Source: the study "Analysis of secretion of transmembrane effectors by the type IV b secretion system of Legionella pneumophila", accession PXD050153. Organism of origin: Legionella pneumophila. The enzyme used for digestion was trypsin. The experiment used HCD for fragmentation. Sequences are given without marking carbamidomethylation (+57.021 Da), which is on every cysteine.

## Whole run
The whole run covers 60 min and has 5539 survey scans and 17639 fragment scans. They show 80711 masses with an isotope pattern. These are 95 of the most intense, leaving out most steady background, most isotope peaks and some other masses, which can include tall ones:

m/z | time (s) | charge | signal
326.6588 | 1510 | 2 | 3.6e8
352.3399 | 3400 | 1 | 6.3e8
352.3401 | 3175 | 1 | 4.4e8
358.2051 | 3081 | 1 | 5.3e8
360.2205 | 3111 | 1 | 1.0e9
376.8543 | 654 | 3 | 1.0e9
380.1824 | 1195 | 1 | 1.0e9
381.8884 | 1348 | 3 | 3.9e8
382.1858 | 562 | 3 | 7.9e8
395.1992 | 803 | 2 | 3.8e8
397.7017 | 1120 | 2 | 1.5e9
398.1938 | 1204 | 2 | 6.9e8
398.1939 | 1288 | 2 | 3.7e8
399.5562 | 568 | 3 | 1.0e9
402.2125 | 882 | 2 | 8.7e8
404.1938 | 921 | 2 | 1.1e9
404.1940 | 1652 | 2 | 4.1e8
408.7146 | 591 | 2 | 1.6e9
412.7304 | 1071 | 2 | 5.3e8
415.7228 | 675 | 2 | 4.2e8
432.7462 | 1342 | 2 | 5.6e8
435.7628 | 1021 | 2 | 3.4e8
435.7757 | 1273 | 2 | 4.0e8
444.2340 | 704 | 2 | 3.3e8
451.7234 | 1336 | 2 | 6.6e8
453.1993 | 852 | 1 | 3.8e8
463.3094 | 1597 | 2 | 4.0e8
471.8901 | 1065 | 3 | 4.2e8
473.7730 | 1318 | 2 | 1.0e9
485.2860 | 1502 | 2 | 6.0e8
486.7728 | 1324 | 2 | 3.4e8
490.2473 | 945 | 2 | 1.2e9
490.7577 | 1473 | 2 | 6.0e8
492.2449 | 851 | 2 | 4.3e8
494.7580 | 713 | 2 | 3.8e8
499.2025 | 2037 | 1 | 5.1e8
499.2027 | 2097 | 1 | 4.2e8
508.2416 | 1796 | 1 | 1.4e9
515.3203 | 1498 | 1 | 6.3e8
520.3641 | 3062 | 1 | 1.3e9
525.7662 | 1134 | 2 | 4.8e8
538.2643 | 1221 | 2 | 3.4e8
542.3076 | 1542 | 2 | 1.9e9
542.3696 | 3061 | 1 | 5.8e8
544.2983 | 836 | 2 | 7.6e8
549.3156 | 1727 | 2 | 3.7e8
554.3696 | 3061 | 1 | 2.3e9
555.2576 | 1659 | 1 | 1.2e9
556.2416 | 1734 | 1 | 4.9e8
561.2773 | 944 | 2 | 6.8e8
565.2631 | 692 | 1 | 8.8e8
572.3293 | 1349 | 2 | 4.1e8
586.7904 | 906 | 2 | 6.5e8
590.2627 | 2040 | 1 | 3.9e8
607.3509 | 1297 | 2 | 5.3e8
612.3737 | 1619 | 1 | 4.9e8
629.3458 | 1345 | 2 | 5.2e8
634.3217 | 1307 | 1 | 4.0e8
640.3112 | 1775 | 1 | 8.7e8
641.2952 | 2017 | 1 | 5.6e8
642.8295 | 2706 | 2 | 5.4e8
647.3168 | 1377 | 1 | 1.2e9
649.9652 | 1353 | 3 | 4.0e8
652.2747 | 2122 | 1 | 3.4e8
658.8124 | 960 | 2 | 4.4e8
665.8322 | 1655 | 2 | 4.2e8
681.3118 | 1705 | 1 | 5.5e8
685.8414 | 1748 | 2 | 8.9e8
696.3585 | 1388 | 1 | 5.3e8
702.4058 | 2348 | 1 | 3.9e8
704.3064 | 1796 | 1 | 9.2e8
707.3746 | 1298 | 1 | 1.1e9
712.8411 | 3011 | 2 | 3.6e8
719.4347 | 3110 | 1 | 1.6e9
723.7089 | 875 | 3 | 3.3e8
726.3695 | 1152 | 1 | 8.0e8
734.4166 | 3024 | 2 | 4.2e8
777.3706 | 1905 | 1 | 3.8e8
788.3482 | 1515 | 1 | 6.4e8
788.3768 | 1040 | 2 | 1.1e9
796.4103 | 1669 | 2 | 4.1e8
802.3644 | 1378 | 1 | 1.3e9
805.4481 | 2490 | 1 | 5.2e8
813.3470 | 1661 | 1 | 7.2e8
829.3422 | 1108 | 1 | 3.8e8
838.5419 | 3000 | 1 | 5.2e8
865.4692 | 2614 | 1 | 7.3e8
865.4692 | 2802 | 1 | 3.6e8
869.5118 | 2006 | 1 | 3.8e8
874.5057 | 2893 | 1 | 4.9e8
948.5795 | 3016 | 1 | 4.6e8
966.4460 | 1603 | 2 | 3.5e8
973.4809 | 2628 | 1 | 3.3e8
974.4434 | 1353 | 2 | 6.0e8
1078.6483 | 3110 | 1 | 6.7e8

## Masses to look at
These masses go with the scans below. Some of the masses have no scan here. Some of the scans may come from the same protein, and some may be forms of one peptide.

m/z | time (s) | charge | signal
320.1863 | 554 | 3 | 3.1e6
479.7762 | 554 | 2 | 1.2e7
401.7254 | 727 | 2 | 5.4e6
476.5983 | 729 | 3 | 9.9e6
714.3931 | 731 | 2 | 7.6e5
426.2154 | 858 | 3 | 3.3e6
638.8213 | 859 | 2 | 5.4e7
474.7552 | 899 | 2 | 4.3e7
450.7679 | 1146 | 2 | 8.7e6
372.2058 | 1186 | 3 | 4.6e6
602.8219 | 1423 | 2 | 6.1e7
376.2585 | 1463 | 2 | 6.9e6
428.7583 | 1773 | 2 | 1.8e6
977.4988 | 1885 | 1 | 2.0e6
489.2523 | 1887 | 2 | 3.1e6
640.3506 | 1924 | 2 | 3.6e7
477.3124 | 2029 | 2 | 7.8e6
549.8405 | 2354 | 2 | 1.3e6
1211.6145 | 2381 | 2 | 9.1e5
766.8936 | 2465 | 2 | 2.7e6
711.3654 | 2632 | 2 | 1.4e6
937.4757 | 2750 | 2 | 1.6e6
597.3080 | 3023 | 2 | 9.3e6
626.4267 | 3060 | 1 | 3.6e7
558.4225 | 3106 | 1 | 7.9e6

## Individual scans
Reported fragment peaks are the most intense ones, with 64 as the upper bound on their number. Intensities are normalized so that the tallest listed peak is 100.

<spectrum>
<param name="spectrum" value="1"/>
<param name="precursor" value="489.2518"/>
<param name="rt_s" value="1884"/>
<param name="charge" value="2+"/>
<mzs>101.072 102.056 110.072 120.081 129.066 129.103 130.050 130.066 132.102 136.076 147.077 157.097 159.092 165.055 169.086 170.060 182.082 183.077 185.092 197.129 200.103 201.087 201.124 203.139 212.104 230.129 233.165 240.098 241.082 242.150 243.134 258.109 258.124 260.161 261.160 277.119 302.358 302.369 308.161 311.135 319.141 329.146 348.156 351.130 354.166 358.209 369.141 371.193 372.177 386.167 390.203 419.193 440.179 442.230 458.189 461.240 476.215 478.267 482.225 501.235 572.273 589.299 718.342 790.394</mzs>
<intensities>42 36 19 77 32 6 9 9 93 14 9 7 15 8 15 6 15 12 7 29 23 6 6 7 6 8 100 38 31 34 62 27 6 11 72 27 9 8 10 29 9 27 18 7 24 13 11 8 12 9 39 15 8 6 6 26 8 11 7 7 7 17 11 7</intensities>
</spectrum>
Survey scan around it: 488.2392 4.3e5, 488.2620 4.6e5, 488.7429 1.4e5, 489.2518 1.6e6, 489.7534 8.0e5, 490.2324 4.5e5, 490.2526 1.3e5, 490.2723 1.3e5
Best hit: LFEAQEQL
Certainty: 0.99
Annotated peaks:
| m/z | ion |
|---|---|
| 101.072 | immonium Q |
| 102.056 | immonium E |
| 120.081 | immonium F |
| 132.102 | y1 |
| 183.077 | int(EA-H2O) |
| 200.103 | int(AQ) |
| 201.087 | int(EA) |
| 233.165 | a2 |
| 240.098 | int(QE-H2O) |
| 242.150 | y2-H2O |
| 243.134 | y2-NH3 |
| 258.109 | int(QE) |
| 260.161 | y2 |
| 261.160 | b2 |
| 277.119 | int(FE) |
| 311.135 | int(EAQ-H2O) |
| 329.146 | int(EAQ) |
| 348.156 | int(FEA) |
| 371.193 | y3-H2O |
| 372.177 | y3-NH3 |
| 386.167 | int(QEQ) |
| 390.203 | b3 |
| 458.189 | int(EAQE) |
| 461.240 | b4 |
| 476.215 | int(FEAQ) |
| 572.273 | b5-NH3 |
| 589.299 | b5 |
| 718.342 | b6 |

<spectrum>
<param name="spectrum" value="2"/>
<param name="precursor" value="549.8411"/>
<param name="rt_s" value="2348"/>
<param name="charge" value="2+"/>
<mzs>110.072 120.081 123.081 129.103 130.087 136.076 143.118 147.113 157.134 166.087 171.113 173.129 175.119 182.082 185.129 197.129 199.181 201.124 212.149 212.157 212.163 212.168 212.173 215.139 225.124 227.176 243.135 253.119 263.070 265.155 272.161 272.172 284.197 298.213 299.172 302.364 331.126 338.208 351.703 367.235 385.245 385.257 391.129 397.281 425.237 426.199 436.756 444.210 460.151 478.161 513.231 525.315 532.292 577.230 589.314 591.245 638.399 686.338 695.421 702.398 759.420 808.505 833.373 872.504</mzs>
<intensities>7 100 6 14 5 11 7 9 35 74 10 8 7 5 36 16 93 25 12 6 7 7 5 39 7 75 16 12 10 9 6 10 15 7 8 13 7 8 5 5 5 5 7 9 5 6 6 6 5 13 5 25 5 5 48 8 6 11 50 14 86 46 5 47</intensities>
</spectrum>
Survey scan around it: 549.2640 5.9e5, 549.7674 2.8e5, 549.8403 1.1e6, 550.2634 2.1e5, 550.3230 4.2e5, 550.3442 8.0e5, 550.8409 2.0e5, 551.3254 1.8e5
Best hit: LLIGIGM(+15.99)LPR
Certainty: 0.99
Annotated peaks:
| m/z | ion |
|---|---|
| 175.119 | y1 |
| 199.181 | a2 |
| 227.176 | b2 |
| 272.172 | y2 |
| 284.197 | int(LIG) |
| 351.703 | y6²⁺ |
| 385.257 | y3 |
| 397.281 | b4 |
| 436.756 | y8²⁺ |
| 525.315 | y5-CH4SO |
| 532.292 | y4 |
| 589.314 | y5 |
| 638.399 | y6-CH4SO |
| 695.421 | y7-CH4SO |
| 702.398 | y6 |
| 759.420 | y7 |
| 808.505 | y8-CH4SO |
| 872.504 | y8 |

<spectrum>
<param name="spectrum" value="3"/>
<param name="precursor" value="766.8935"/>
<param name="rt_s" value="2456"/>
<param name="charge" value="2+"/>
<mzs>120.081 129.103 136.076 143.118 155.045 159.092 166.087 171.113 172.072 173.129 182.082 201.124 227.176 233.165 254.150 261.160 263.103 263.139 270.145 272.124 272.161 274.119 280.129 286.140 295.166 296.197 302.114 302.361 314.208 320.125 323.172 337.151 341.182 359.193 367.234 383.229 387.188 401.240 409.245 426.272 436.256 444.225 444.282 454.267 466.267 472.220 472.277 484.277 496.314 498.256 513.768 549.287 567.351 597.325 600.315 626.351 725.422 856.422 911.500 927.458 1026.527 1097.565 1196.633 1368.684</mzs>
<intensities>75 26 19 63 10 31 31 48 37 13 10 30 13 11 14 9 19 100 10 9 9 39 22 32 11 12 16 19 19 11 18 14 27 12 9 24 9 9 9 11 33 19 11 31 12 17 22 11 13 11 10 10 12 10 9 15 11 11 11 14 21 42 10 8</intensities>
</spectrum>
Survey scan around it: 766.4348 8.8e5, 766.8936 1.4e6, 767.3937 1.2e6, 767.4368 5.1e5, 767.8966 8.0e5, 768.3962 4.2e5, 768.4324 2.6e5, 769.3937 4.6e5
Best hit: unassigned

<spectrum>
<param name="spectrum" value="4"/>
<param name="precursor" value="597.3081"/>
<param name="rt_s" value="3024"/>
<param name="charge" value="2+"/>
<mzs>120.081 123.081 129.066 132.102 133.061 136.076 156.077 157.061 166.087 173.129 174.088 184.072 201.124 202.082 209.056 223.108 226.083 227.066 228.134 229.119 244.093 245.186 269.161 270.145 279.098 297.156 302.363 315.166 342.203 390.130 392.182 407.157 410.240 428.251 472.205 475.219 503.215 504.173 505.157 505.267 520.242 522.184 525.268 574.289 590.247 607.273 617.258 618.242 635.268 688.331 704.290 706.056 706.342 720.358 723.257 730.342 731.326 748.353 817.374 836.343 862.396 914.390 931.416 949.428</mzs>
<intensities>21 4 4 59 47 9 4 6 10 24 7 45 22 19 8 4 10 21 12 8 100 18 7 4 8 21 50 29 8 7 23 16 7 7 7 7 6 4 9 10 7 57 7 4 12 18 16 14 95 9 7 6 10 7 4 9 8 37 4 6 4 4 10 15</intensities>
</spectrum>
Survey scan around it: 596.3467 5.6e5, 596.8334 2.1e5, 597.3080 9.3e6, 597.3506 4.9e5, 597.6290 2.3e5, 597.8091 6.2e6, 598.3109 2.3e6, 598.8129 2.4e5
Best hit: DQYDLINSIL
Certainty: 0.99
Annotated peaks:
| m/z | ion |
|---|---|
| 132.102 | y1 |
| 136.076 | immonium Y |
| 173.129 | int(SI-CO) |
| 174.088 | int(NS-CO) |
| 184.072 | int(NS-H2O) |
| 201.124 | int(SI) |
| 202.082 | int(NS) |
| 226.083 | b2-H2O |
| 227.066 | b2-NH3 |
| 228.134 | int(IN) |
| 229.119 | int(DL) |
| 244.093 | b2 |
| 245.186 | y2 |
| 279.098 | int(YD) |
| 297.156 | int(INS-H2O) |
| 315.166 | int(INS) |
| 342.203 | int(DLI) |
| 390.130 | b3-NH3 |
| 392.182 | int(YDL) |
| 407.157 | b3 |
| 428.251 | y4-H2O |
| 504.173 | b4-H2O |
| 505.157 | b4-NH3 |
| 505.267 | int(YDLI) |
| 520.242 | int(QYDL) |
| 522.184 | b4 |
| 607.273 | a5 |
| 617.258 | b5-H2O |
| 618.242 | b5-NH3 |
| 635.268 | b5 |
| 720.358 | a6 |
| 730.342 | b6-H2O |
| 731.326 | b6-NH3 |
| 748.353 | b6 |
| 862.396 | b7 |
| 931.416 | b8-H2O |
| 949.428 | b8 |

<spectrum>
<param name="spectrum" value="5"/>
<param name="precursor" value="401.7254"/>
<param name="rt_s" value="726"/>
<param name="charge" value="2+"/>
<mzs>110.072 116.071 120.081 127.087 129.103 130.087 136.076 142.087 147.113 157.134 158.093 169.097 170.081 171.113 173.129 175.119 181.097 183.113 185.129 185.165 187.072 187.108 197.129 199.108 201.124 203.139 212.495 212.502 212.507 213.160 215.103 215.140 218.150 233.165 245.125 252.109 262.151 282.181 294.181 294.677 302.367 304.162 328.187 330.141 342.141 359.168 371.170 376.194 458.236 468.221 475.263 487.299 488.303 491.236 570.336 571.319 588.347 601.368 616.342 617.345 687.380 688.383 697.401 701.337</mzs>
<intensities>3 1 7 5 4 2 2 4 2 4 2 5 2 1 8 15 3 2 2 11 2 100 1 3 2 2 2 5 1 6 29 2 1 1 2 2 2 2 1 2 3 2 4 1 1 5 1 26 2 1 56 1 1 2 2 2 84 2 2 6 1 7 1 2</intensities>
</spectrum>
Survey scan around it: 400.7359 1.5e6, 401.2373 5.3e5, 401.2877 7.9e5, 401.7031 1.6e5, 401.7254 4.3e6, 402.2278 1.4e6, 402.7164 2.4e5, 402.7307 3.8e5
Best hit: DVIVNSR
Certainty: 0.85
Annotated peaks:
| m/z | ion |
|---|---|
| 158.093 | y1-NH3 |
| 175.119 | y1 |
| 185.165 | int(VI-CO) |
| 187.108 | a2 |
| 213.160 | int(VI) |
| 215.103 | b2 |
| 245.125 | y2-NH3 |
| 262.151 | y2 |
| 294.677 | y5²⁺ |
| 328.187 | b3 |
| 359.168 | y3-NH3 |
| 376.194 | y3 |
| 458.236 | y4-NH3 |
| 475.263 | y4 |
| 570.336 | y5-H2O |
| 571.319 | y5-NH3 |
| 588.347 | y5 |

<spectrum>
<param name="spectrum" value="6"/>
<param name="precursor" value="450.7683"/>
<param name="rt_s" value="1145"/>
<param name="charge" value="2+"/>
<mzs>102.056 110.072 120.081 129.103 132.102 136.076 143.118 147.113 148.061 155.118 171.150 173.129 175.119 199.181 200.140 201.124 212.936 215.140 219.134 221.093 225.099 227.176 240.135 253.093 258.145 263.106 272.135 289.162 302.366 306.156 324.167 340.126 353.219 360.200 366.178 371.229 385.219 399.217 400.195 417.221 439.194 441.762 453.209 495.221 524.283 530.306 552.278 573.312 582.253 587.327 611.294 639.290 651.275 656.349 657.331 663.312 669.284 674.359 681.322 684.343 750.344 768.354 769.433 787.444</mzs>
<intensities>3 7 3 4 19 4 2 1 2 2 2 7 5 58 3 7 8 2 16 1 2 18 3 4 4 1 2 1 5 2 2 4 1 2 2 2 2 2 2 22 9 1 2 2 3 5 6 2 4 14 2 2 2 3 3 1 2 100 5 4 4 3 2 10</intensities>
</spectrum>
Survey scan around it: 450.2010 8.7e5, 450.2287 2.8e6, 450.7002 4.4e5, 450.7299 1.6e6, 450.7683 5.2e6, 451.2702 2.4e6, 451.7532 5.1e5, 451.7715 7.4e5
Best hit: LLSGLGANR
Certainty: 0.99
Annotated peaks:
| m/z | ion |
|---|---|
| 173.129 | int(LS-CO) |
| 175.119 | y1 |
| 199.181 | a2 |
| 201.124 | int(LS) |
| 227.176 | b2 |
| 240.135 | int(LSG-H2O) |
| 258.145 | int(LSG) |
| 272.135 | y2-NH3 |
| 289.162 | y2 |
| 353.219 | b4-H2O |
| 360.200 | y3 |
| 371.229 | b4 |
| 385.219 | y8-H2O²⁺ |
| 400.195 | y4-NH3 |
| 417.221 | y4 |
| 441.762 | p-H2O²⁺ |
| 530.306 | y5 |
| 587.327 | y6 |
| 656.349 | y7-H2O |
| 657.331 | y7-NH3 |
| 674.359 | y7 |
| 769.433 | y8-H2O |
| 787.444 | y8 |

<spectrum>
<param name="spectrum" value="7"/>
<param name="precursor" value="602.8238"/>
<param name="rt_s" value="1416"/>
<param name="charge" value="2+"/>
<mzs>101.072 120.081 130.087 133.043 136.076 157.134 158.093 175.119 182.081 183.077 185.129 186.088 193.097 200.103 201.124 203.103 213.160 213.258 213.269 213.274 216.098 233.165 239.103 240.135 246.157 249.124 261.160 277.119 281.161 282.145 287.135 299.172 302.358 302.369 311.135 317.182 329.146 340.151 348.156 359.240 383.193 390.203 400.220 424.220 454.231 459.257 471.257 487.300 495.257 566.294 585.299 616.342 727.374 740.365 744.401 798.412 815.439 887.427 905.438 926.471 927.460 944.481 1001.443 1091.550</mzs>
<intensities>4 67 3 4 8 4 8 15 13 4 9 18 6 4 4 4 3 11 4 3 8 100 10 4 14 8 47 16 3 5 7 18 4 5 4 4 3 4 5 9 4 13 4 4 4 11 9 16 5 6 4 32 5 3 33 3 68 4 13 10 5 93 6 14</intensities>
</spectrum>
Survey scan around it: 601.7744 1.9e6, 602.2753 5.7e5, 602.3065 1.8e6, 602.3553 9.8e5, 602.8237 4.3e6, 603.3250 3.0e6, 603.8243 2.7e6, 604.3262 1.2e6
Compared with scan 1, this peptide measures about 227.14 Da heavier. The peaks in common include scan 1's b2 and b3. Shifted by that mass: scan 1's y1 to 359.240 (y3 here), y2 to 487.300 (y4 here).
Best hit: LFEAQEQLAR
Certainty: 0.99
Annotated peaks:
| m/z | ion |
|---|---|
| 101.072 | immonium Q |
| 120.081 | immonium F |
| 157.134 | int(LA-CO) |
| 158.093 | y1-NH3 |
| 175.119 | y1 |
| 185.129 | int(LA) |
| 200.103 | int(AQ) |
| 233.165 | a2 |
| 246.157 | y2 |
| 249.124 | int(FE-CO) |
| 261.160 | b2 |
| 277.119 | int(FE) |
| 311.135 | int(EAQ-H2O) |
| 329.146 | int(EAQ) |
| 348.156 | int(FEA) |
| 359.240 | y3 |
| 390.203 | b3 |
| 487.300 | y4 |
| 616.342 | y5 |
| 727.374 | y6-NH3 |
| 744.401 | y6 |
| 798.412 | y7-NH3 |
| 815.439 | y7 |
| 926.471 | y8-H2O |
| 927.460 | y8-NH3 |
| 944.481 | y8 |
| 1091.550 | y9 |

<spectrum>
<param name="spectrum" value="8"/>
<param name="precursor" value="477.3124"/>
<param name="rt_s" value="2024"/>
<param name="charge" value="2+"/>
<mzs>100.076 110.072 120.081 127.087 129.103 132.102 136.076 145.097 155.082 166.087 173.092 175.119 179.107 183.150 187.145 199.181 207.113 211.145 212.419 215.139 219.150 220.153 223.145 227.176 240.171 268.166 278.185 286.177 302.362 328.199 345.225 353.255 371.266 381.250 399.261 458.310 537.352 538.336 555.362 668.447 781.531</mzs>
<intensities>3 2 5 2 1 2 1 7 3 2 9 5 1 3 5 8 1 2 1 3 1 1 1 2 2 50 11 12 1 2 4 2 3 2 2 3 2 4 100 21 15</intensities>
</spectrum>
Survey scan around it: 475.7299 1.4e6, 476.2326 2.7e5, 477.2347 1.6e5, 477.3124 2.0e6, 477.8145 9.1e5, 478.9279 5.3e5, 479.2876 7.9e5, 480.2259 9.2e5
Best hit: ATIIPIGIR
Certainty: 0.99
Annotated peaks:
| m/z | ion |
|---|---|
| 145.097 | a2 |
| 155.082 | b2-H2O |
| 173.092 | b2 |
| 175.119 | y1 |
| 183.150 | int(IP-CO) |
| 187.145 | int(TI-CO) |
| 199.181 | int(II-CO) |
| 211.145 | int(IP) |
| 215.139 | int(TI) |
| 227.176 | int(II) |
| 268.166 | b3-H2O |
| 278.185 | y5²⁺ |
| 286.177 | b3 |
| 328.199 | y3-NH3 |
| 345.225 | y3 |
| 371.266 | a4 |
| 381.250 | b4-H2O |
| 399.261 | b4 |
| 458.310 | y4 |
| 538.336 | y5-NH3 |
| 555.362 | y5 |
| 668.447 | y6 |
| 781.531 | y7 |

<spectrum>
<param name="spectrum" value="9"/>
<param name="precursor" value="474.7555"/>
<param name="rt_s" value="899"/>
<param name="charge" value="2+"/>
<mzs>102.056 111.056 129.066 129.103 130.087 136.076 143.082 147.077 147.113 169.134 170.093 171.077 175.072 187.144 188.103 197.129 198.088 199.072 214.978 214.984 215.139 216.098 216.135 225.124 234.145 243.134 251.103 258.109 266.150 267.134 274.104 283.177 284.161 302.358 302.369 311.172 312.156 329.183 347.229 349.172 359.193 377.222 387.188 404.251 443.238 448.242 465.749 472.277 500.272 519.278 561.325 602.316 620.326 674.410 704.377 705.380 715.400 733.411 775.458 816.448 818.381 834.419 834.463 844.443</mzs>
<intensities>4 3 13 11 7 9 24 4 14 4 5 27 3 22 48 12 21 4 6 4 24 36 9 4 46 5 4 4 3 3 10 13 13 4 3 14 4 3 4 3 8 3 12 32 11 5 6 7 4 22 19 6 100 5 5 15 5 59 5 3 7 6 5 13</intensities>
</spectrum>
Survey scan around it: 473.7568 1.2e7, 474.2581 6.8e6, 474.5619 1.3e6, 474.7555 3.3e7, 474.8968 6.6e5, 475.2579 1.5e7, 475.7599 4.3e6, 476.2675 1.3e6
Best hit: NTITDGISK
Certainty: 0.99
Annotated peaks:
| m/z | ion |
|---|---|
| 129.103 | y1-H2O |
| 130.087 | y1-NH3 |
| 147.113 | y1 |
| 187.144 | int(TI-CO) |
| 188.103 | a2 |
| 197.129 | int(TI-H2O) |
| 198.088 | b2-H2O |
| 199.072 | b2-NH3 |
| 215.139 | int(TI) |
| 216.098 | b2 |
| 216.135 | y2-H2O |
| 234.145 | y2 |
| 274.104 | int(TDG) |
| 311.172 | b3-H2O |
| 312.156 | b3-NH3 |
| 329.183 | b3 |
| 347.229 | y3 |
| 387.188 | int(ITDG) |
| 404.251 | y4 |
| 465.749 | p-H2O²⁺ |
| 519.278 | y5 |
| 602.316 | y6-H2O |
| 620.326 | y6 |
| 715.400 | y7-H2O |
| 733.411 | y7 |
| 816.448 | y8-H2O |
| 834.463 | y8 |

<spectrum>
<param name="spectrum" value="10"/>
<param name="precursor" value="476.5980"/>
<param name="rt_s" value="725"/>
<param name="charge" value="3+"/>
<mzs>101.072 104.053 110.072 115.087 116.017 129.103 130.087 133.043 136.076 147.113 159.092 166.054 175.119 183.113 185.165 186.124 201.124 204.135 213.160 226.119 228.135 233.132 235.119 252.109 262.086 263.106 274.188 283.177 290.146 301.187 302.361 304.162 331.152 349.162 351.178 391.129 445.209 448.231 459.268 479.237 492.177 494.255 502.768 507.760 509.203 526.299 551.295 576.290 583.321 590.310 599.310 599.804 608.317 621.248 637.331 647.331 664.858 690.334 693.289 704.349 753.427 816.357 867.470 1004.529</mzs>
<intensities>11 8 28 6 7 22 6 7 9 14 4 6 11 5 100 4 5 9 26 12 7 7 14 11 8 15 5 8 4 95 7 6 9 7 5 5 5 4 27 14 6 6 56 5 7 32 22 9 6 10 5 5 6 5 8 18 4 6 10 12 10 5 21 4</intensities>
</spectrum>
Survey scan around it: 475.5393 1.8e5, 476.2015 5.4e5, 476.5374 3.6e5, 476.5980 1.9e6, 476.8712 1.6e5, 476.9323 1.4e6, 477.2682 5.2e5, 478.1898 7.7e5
Best hit: VINPHNVQPQPGK
Certainty: 0.99
Annotated peaks:
| m/z | ion |
|---|---|
| 101.072 | immonium Q |
| 110.072 | immonium H |
| 129.103 | y1-H2O |
| 130.087 | y1-NH3 |
| 147.113 | y1 |
| 185.165 | a2 |
| 186.124 | y2-H2O |
| 204.135 | y2 |
| 213.160 | b2 |
| 226.119 | int(QP) |
| 228.135 | int(IN) |
| 235.119 | int(PH) |
| 252.109 | int(HN) |
| 283.177 | y3-H2O |
| 301.187 | y3 |
| 349.162 | int(NPH) |
| 351.178 | int(HNV) |
| 448.231 | int(PHNV) |
| 479.237 | int(HNVQ) |
| 494.255 | y9-NH3²⁺ |
| 502.768 | y9²⁺ |
| 526.299 | y5 |
| 551.295 | y10²⁺ |
| 576.290 | int(PHNVQ) |
| 599.804 | y11-NH3²⁺ |
| 608.317 | y11²⁺ |
| 637.331 | y6-NH3 |
| 664.858 | y12²⁺ |
| 753.427 | y7 |
| 867.470 | y8 |
| 1004.529 | y9 |

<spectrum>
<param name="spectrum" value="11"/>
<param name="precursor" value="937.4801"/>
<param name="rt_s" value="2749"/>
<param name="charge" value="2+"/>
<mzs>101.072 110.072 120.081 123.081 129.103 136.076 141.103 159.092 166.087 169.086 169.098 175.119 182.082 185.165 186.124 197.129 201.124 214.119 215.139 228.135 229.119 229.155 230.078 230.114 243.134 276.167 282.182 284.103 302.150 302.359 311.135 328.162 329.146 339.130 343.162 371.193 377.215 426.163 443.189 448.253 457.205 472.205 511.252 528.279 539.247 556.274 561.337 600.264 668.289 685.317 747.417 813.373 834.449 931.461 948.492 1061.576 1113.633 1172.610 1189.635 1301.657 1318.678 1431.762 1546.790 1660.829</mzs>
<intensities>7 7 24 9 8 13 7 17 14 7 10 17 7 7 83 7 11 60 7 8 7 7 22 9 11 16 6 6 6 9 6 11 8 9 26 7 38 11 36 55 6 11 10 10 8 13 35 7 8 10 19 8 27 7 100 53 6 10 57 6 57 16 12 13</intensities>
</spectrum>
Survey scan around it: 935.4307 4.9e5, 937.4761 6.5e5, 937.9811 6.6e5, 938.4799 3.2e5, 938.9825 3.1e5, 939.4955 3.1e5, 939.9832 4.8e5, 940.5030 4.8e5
Best hit: NVNDLEQINSWLATTR
Certainty: 0.99
Annotated peaks:
| m/z | ion |
|---|---|
| 101.072 | immonium Q |
| 159.092 | immonium W |
| 175.119 | y1 |
| 186.124 | a2 |
| 201.124 | int(DL-CO) |
| 214.119 | b2 |
| 215.139 | int(LE-CO) |
| 228.135 | int(IN) |
| 229.119 | int(DL) |
| 230.078 | int(ND) |
| 243.134 | int(LE) |
| 276.167 | y2 |
| 311.135 | b3-NH3 |
| 328.162 | b3 |
| 329.146 | int(VND) |
| 343.162 | int(NDL) |
| 371.193 | int(LEQ) |
| 377.215 | y3 |
| 426.163 | b4-NH3 |
| 443.189 | b4 |
| 448.253 | y4 |
| 472.205 | int(NDLE) |
| 528.279 | a5 |
| 539.247 | b5-NH3 |
| 556.274 | b5 |
| 561.337 | y5 |
| 668.289 | b6-NH3 |
| 685.317 | b6 |
| 747.417 | y6 |
| 813.373 | b7 |
| 834.449 | y7 |
| 931.461 | y8-NH3 |
| 948.492 | y8 |
| 1061.576 | y9 |
| 1172.610 | y10-NH3 |
| 1189.635 | y10 |
| 1301.657 | y11-NH3 |
| 1318.678 | y11 |
| 1431.762 | y12 |
| 1546.790 | y13 |
| 1660.829 | y14 |

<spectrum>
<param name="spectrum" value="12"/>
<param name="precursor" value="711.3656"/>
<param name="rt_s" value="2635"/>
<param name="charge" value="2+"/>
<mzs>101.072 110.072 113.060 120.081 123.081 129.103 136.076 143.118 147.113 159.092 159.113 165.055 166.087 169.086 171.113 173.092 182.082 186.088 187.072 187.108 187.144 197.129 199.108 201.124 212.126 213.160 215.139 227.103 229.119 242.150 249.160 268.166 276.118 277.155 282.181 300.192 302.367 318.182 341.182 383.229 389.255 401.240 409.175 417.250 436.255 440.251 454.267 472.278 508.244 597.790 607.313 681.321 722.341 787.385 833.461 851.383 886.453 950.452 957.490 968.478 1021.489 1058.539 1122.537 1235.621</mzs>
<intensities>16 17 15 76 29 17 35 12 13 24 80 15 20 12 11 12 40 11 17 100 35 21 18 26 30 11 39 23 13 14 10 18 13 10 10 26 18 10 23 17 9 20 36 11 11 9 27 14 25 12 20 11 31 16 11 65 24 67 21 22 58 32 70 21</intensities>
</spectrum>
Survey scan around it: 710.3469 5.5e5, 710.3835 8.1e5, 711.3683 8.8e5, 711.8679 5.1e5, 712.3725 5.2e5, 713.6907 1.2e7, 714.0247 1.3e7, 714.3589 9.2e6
Best hit: SVITAVEDVVM(+15.99)DK
Certainty: 0.99
Annotated peaks:
| m/z | ion |
|---|---|
| 129.103 | y1-H2O |
| 143.118 | int(AV-CO) |
| 147.113 | y1 |
| 159.113 | a2 |
| 171.113 | int(AV) |
| 173.092 | int(TA) |
| 187.108 | b2 |
| 187.144 | int(IT-CO) |
| 197.129 | int(IT-H2O) |
| 201.124 | int(VE-CO) |
| 213.160 | int(VI) |
| 215.139 | int(IT) |
| 229.119 | int(VE) |
| 282.181 | b3-H2O |
| 300.192 | b3 |
| 383.229 | b4-H2O |
| 401.240 | b4 |
| 409.175 | y3 |
| 454.267 | b5-H2O |
| 472.278 | b5 |
| 508.244 | y4 |
| 607.313 | y5 |
| 722.341 | y6 |
| 787.385 | y7-CH4SO |
| 851.383 | y7 |
| 886.453 | y8-CH4SO |
| 950.452 | y8 |
| 957.490 | y9-CH4SO |
| 1021.489 | y9 |
| 1058.539 | y10-CH4SO |
| 1122.537 | y10 |
| 1235.621 | y11 |

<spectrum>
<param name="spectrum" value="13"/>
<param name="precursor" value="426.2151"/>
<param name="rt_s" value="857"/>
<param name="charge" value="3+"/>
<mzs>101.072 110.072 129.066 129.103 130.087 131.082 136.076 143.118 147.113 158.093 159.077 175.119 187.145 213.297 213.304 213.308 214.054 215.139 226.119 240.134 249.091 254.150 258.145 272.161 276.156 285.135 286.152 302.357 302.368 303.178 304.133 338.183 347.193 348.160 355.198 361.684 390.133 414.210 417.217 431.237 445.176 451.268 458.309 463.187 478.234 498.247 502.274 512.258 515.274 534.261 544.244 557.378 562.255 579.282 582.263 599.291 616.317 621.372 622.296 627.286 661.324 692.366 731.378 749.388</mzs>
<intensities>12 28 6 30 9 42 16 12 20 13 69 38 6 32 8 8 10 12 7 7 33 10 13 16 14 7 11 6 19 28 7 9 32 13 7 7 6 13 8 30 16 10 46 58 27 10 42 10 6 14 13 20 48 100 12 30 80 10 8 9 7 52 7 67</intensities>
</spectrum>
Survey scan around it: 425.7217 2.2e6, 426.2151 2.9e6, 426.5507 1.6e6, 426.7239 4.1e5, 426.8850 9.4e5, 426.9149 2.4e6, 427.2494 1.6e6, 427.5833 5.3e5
Best hit: TM(+15.99)VDVVNAQQR
Certainty: 0.99
Annotated peaks:
| m/z | ion |
|---|---|
| 101.072 | immonium Q |
| 158.093 | y1-NH3 |
| 175.119 | y1 |
| 249.091 | b2 |
| 286.152 | y2-NH3 |
| 303.178 | y2 |
| 348.160 | b3 |
| 414.210 | y3-NH3 |
| 431.237 | y3 |
| 445.176 | b4-H2O |
| 463.187 | b4 |
| 502.274 | y4 |
| 534.261 | a5 |
| 544.244 | b5-H2O |
| 562.255 | b5 |
| 599.291 | y5-NH3 |
| 616.317 | y5 |
| 661.324 | b6 |

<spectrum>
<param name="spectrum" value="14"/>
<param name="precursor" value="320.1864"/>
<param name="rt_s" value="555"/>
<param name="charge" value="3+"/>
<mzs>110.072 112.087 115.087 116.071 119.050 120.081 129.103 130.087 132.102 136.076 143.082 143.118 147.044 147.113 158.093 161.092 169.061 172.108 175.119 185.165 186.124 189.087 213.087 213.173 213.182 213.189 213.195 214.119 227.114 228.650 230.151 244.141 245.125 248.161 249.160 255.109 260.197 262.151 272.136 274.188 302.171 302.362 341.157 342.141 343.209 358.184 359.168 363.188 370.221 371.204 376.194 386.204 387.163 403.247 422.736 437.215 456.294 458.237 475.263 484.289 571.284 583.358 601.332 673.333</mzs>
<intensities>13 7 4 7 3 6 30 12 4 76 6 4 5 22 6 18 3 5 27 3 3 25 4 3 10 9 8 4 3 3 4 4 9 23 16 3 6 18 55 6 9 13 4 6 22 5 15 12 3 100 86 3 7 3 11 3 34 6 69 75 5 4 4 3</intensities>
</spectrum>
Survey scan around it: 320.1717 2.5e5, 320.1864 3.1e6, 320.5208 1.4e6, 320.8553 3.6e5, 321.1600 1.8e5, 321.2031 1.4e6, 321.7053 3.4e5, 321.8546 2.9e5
Compared with scan 5, this peptide measures about 156.10 Da heavier. Shared peaks include that scan's y1, y2, y3 and y4. Shifted by that mass: that scan's b2 to 371.204 (b3 here), b3 to 484.289 (b4 here).
Best hit: RDVIVNSR
Certainty: 0.99
Annotated peaks:
| m/z | ion |
|---|---|
| 112.087 | immonium R-NH3 |
| 158.093 | y1-NH3 |
| 175.119 | y1 |
| 186.124 | int(VN-CO) |
| 214.119 | int(VN) |
| 244.141 | a2 |
| 245.125 | y2-NH3 |
| 255.109 | b2-NH3 |
| 262.151 | y2 |
| 272.136 | b2 |
| 343.209 | a3 |
| 358.184 | y3-H2O |
| 359.168 | y3-NH3 |
| 371.204 | b3 |
| 376.194 | y3 |
| 456.294 | a4 |
| 458.237 | y4-NH3 |
| 475.263 | y4 |
| 484.289 | b4 |
| 583.358 | b5 |

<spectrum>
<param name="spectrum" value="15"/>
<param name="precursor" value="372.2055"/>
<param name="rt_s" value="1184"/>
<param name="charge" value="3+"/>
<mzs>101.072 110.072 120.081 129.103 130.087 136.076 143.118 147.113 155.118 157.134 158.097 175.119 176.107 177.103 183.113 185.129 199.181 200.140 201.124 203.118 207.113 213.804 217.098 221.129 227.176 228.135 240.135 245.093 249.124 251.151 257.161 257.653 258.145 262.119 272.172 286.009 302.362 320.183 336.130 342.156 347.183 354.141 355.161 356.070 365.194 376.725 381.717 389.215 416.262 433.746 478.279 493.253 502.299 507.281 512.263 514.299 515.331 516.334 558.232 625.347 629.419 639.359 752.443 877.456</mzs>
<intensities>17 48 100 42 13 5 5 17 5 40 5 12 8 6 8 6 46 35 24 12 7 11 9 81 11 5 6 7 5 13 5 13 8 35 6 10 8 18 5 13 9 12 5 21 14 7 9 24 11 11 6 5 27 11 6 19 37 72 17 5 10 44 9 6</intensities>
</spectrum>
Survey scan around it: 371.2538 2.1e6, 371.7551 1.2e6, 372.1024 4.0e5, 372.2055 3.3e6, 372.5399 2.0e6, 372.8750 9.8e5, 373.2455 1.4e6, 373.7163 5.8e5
Best hit: TFNIHLNQK
Certainty: 0.99
Annotated peaks:
| m/z | ion |
|---|---|
| 101.072 | immonium Q |
| 110.072 | immonium H |
| 120.081 | immonium F |
| 129.103 | y1-H2O |
| 130.087 | y1-NH3 |
| 147.113 | y1 |
| 221.129 | a2 |
| 249.124 | b2 |
| 257.161 | y2-H2O |
| 258.145 | y2-NH3 |
| 320.183 | y5²⁺ |
| 365.194 | int(NIH) |
| 376.725 | y6²⁺ |
| 389.215 | y3 |
| 433.746 | y7²⁺ |
| 478.279 | int(NIHL) |
| 493.253 | int(HLNQ) |
| 502.299 | y4 |
| 507.281 | y8²⁺ |
| 512.263 | int(FNIH) |
| 639.359 | y5 |
| 752.443 | y6 |

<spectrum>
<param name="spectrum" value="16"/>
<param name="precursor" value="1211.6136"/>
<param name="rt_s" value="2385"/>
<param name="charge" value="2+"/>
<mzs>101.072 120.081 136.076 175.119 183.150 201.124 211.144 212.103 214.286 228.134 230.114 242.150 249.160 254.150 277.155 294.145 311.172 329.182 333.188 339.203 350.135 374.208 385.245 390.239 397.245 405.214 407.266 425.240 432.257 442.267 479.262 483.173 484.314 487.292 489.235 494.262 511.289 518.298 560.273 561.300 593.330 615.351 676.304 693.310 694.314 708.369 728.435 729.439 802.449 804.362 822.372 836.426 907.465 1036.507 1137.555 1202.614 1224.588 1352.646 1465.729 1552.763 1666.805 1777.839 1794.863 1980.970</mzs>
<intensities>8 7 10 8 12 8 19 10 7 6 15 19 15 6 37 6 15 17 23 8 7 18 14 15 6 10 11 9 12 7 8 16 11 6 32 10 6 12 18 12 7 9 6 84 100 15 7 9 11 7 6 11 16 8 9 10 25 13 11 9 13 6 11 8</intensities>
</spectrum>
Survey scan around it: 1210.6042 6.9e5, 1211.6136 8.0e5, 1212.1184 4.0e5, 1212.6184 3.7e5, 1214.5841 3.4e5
Best hit: QTVISVQNSLQSTEAQFEVGTR
Certainty: 0.99
Annotated peaks:
| m/z | ion |
|---|---|
| 101.072 | a1 |
| 120.081 | immonium F |
| 175.119 | y1 |
| 212.103 | b2-H2O |
| 230.114 | b2 |
| 311.172 | b3-H2O |
| 329.182 | b3 |
| 333.188 | y3 |
| 425.240 | b4-NH3 |
| 432.257 | y4 |
| 442.267 | b4 |
| 511.289 | b5-H2O |
| 561.300 | y5 |
| 708.369 | y6 |
| 836.426 | y7 |
| 907.465 | y8 |
| 1036.507 | y9 |
| 1137.555 | y10 |
| 1202.614 | p-H2O²⁺ |
| 1224.588 | y11 |
| 1352.646 | y12 |
| 1465.729 | y13 |
| 1552.763 | y14 |
| 1666.805 | y15 |
| 1777.839 | y16-NH3 |
| 1794.863 | y16 |
| 1980.970 | y18 |

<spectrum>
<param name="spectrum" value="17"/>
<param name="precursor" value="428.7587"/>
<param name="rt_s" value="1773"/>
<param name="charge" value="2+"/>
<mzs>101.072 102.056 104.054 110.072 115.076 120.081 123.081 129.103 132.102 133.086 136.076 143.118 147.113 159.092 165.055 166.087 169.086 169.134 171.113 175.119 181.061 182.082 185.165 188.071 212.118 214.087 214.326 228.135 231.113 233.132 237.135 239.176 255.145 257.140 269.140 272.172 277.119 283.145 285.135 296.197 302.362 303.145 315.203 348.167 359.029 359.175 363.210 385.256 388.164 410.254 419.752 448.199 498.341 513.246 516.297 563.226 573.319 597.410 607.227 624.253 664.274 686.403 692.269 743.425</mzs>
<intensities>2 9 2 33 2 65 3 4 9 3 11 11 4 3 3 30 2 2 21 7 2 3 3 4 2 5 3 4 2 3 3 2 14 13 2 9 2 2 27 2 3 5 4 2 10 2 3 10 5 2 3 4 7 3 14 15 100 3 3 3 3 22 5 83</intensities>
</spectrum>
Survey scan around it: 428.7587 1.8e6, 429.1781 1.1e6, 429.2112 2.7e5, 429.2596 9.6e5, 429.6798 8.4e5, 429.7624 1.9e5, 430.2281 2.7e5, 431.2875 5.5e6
Compared with scan 2, the neutral mass is about 242.16 Da lighter. Recurring here: that scan's y1, y2 and y3.
Best hit: IGIGMLPR
Certainty: 0.99
Annotated peaks:
| m/z | ion |
|---|---|
| 104.054 | immonium M |
| 143.118 | a2 |
| 171.113 | b2 |
| 175.119 | y1 |
| 228.135 | int(GIG) |
| 255.145 | y2-NH3 |
| 272.172 | y2 |
| 359.175 | int(GIGM) |
| 385.256 | y3 |
| 419.752 | p-H2O²⁺ |
| 516.297 | y4 |
| 573.319 | y5 |
| 686.403 | y6 |
| 743.425 | y7 |

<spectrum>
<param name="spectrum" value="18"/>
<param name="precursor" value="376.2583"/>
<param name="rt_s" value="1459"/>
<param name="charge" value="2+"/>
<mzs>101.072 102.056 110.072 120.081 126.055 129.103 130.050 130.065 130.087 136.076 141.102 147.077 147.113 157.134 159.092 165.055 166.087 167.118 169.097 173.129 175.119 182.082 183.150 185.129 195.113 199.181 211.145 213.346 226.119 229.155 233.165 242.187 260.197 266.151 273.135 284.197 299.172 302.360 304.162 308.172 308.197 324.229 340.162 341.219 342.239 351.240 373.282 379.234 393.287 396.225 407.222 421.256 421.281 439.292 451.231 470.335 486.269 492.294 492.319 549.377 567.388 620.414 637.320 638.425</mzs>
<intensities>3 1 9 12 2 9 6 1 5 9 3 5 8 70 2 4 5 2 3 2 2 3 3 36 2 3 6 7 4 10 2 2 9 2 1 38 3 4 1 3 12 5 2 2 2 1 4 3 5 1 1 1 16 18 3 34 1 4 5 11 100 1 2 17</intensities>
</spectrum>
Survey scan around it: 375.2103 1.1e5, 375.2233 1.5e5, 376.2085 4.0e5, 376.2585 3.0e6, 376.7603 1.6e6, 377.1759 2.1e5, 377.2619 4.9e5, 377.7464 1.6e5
Best hit: IAPPLLK
Certainty: 0.99
Annotated peaks:
| m/z | ion |
|---|---|
| 129.103 | y1-H2O |
| 130.087 | y1-NH3 |
| 141.102 | int(AP-CO) |
| 147.113 | y1 |
| 157.134 | a2 |
| 167.118 | b2-H2O |
| 169.097 | int(AP) |
| 183.150 | int(PL-CO) |
| 185.129 | b2 |
| 195.113 | int(PP) |
| 211.145 | int(PL) |
| 242.187 | y2-H2O |
| 260.197 | y2 |
| 266.151 | int(APP) |
| 284.197 | y5²⁺ |
| 308.197 | int(PPL) |
| 324.229 | int(PLL) |
| 351.240 | a4 |
| 373.282 | y3 |
| 379.234 | b4 |
| 421.281 | int(PPLL) |
| 470.335 | y4 |
| 492.319 | b5 |
| 567.388 | y5 |
| 638.425 | y6 |

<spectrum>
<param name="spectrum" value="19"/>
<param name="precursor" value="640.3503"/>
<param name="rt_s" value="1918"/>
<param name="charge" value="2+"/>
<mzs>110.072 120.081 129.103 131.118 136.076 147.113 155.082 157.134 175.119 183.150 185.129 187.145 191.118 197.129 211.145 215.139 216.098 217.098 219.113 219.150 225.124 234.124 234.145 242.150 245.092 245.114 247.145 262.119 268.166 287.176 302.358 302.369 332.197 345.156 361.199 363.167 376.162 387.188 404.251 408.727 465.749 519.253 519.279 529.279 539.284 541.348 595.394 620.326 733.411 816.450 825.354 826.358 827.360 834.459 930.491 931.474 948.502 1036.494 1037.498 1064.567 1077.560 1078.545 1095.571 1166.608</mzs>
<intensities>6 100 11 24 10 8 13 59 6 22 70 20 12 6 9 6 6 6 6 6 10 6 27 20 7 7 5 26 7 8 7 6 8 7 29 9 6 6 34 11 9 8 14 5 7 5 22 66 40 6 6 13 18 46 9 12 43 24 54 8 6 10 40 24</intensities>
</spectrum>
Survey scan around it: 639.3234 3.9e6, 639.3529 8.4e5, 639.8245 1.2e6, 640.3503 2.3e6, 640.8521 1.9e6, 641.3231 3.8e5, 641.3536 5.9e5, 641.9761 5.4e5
Relative to scan 9, the neutral mass is about 331.19 Da heavier. The peaks in common include that scan's y1, y2, y4, y5, y6, y7 and y8.
Best hit: IAFNTITDGISK
Certainty: 0.99
Annotated peaks:
| m/z | ion |
|---|---|
| 120.081 | immonium F |
| 129.103 | y1-H2O |
| 147.113 | y1 |
| 157.134 | a2 |
| 185.129 | b2 |
| 187.145 | int(TI-CO) |
| 191.118 | int(AF-CO) |
| 197.129 | int(TI-H2O) |
| 215.139 | int(TI) |
| 216.098 | int(NT) |
| 219.113 | int(AF) |
| 234.124 | int(FN-CO) |
| 234.145 | y2 |
| 262.119 | int(FN) |
| 332.197 | b3 |
| 345.156 | int(FNT-H2O) |
| 363.167 | int(FNT) |
| 387.188 | int(ITDG) |
| 404.251 | y4 |
| 408.727 | y8-H2O²⁺ |
| 465.749 | y9-H2O²⁺ |
| 519.279 | y5 |
| 529.279 | b5-H2O |
| 539.284 | y10-H2O²⁺ |
| 620.326 | y6 |
| 733.411 | y7 |
| 816.450 | y8-H2O |
| 834.459 | y8 |
| 930.491 | y9-H2O |
| 931.474 | y9-NH3 |
| 948.502 | y9 |
| 1077.560 | y10-H2O |
| 1078.545 | y10-NH3 |
| 1095.571 | y10 |
| 1166.608 | y11 |

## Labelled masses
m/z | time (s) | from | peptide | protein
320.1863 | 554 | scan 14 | RDVIVNSR | Outer membrane protein TolC (Q5ZXN2)
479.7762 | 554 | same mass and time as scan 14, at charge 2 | RDVIVNSR | Outer membrane protein TolC (Q5ZXN2)
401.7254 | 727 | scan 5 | DVIVNSR | Outer membrane protein TolC (Q5ZXN2)
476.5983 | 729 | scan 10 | VINPHNVQPQPGK | 1-acyl-sn-glycerol-3-phosphate acyltransferase (A0A2S6F637)
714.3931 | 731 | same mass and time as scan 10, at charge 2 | VINPHNVQPQPGK | 1-acyl-sn-glycerol-3-phosphate acyltransferase (A0A2S6F637)
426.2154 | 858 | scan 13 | TM(+15.99)VDVVNAQQR | Outer membrane protein TolC (Q5ZXN2)
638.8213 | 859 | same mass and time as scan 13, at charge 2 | TM(+15.99)VDVVNAQQR | Outer membrane protein TolC (Q5ZXN2)
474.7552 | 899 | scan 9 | NTITDGISK | Outer membrane protein TolC (Q5ZXN2)
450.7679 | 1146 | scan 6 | LLSGLGANR | Cation:proton antiporter (A0AAN5KPD1)
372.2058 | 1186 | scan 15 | TFNIHLNQK | 1-acyl-sn-glycerol-3-phosphate acyltransferase (A0A2S6F637)
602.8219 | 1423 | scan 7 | LFEAQEQLAR | Outer membrane protein TolC (Q5ZXN2)
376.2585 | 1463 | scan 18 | IAPPLLK | Cation:proton antiporter (A0AAN5KPD1)
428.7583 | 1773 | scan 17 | IGIGMLPR | Cation:proton antiporter (A0AAN5KPD1)
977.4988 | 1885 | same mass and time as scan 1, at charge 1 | LFEAQEQL | Outer membrane protein TolC (Q5ZXN2)
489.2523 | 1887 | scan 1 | LFEAQEQL | Outer membrane protein TolC (Q5ZXN2)
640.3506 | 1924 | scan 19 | IAFNTITDGISK | Outer membrane protein TolC (Q5ZXN2)
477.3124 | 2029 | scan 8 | ATIIPIGIR | 1-acyl-sn-glycerol-3-phosphate acyltransferase (A0A2S6F637)
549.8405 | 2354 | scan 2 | LLIGIGM(+15.99)LPR | Cation:proton antiporter (A0AAN5KPD1)
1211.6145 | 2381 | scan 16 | QTVISVQNSLQSTEAQFEVGTR | Outer membrane protein TolC (Q5ZXN2)
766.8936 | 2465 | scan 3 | unassigned | -
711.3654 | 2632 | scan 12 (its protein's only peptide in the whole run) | SVITAVEDVVM(+15.99)DK | DNA repair protein RadA (A0A378K6U5) (rests on one peptide)
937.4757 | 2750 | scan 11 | NVNDLEQINSWLATTR | Outer membrane protein TolC (Q5ZXN2)
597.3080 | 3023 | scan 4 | DQYDLINSIL | Outer membrane protein TolC (Q5ZXN2)
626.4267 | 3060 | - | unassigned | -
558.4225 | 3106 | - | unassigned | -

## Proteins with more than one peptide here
- Scans 1, 4, 5, 7, 9, 11, 13, 14, 16 and 19: 10 peptides of Outer membrane protein TolC (lpg0699, Q5ZXN2). These scans cover residues 340-359, 365-417 and 427-442 of its 455 residues.
- Scans 2, 6, 17 and 18: 4 peptides of Cation:proton antiporter (I8Y58_000586, A0AAN5KPD1). These scans cover residues 404-412, 417-426 and 461-467 of its 479 residues.
- Scans 8, 10 and 15: 3 peptides of 1-acyl-sn-glycerol-3-phosphate acyltransferase (C3928_03415, A0A2S6F637). These scans cover residues 75-87, 194-202 and 212-220 of its 257 residues.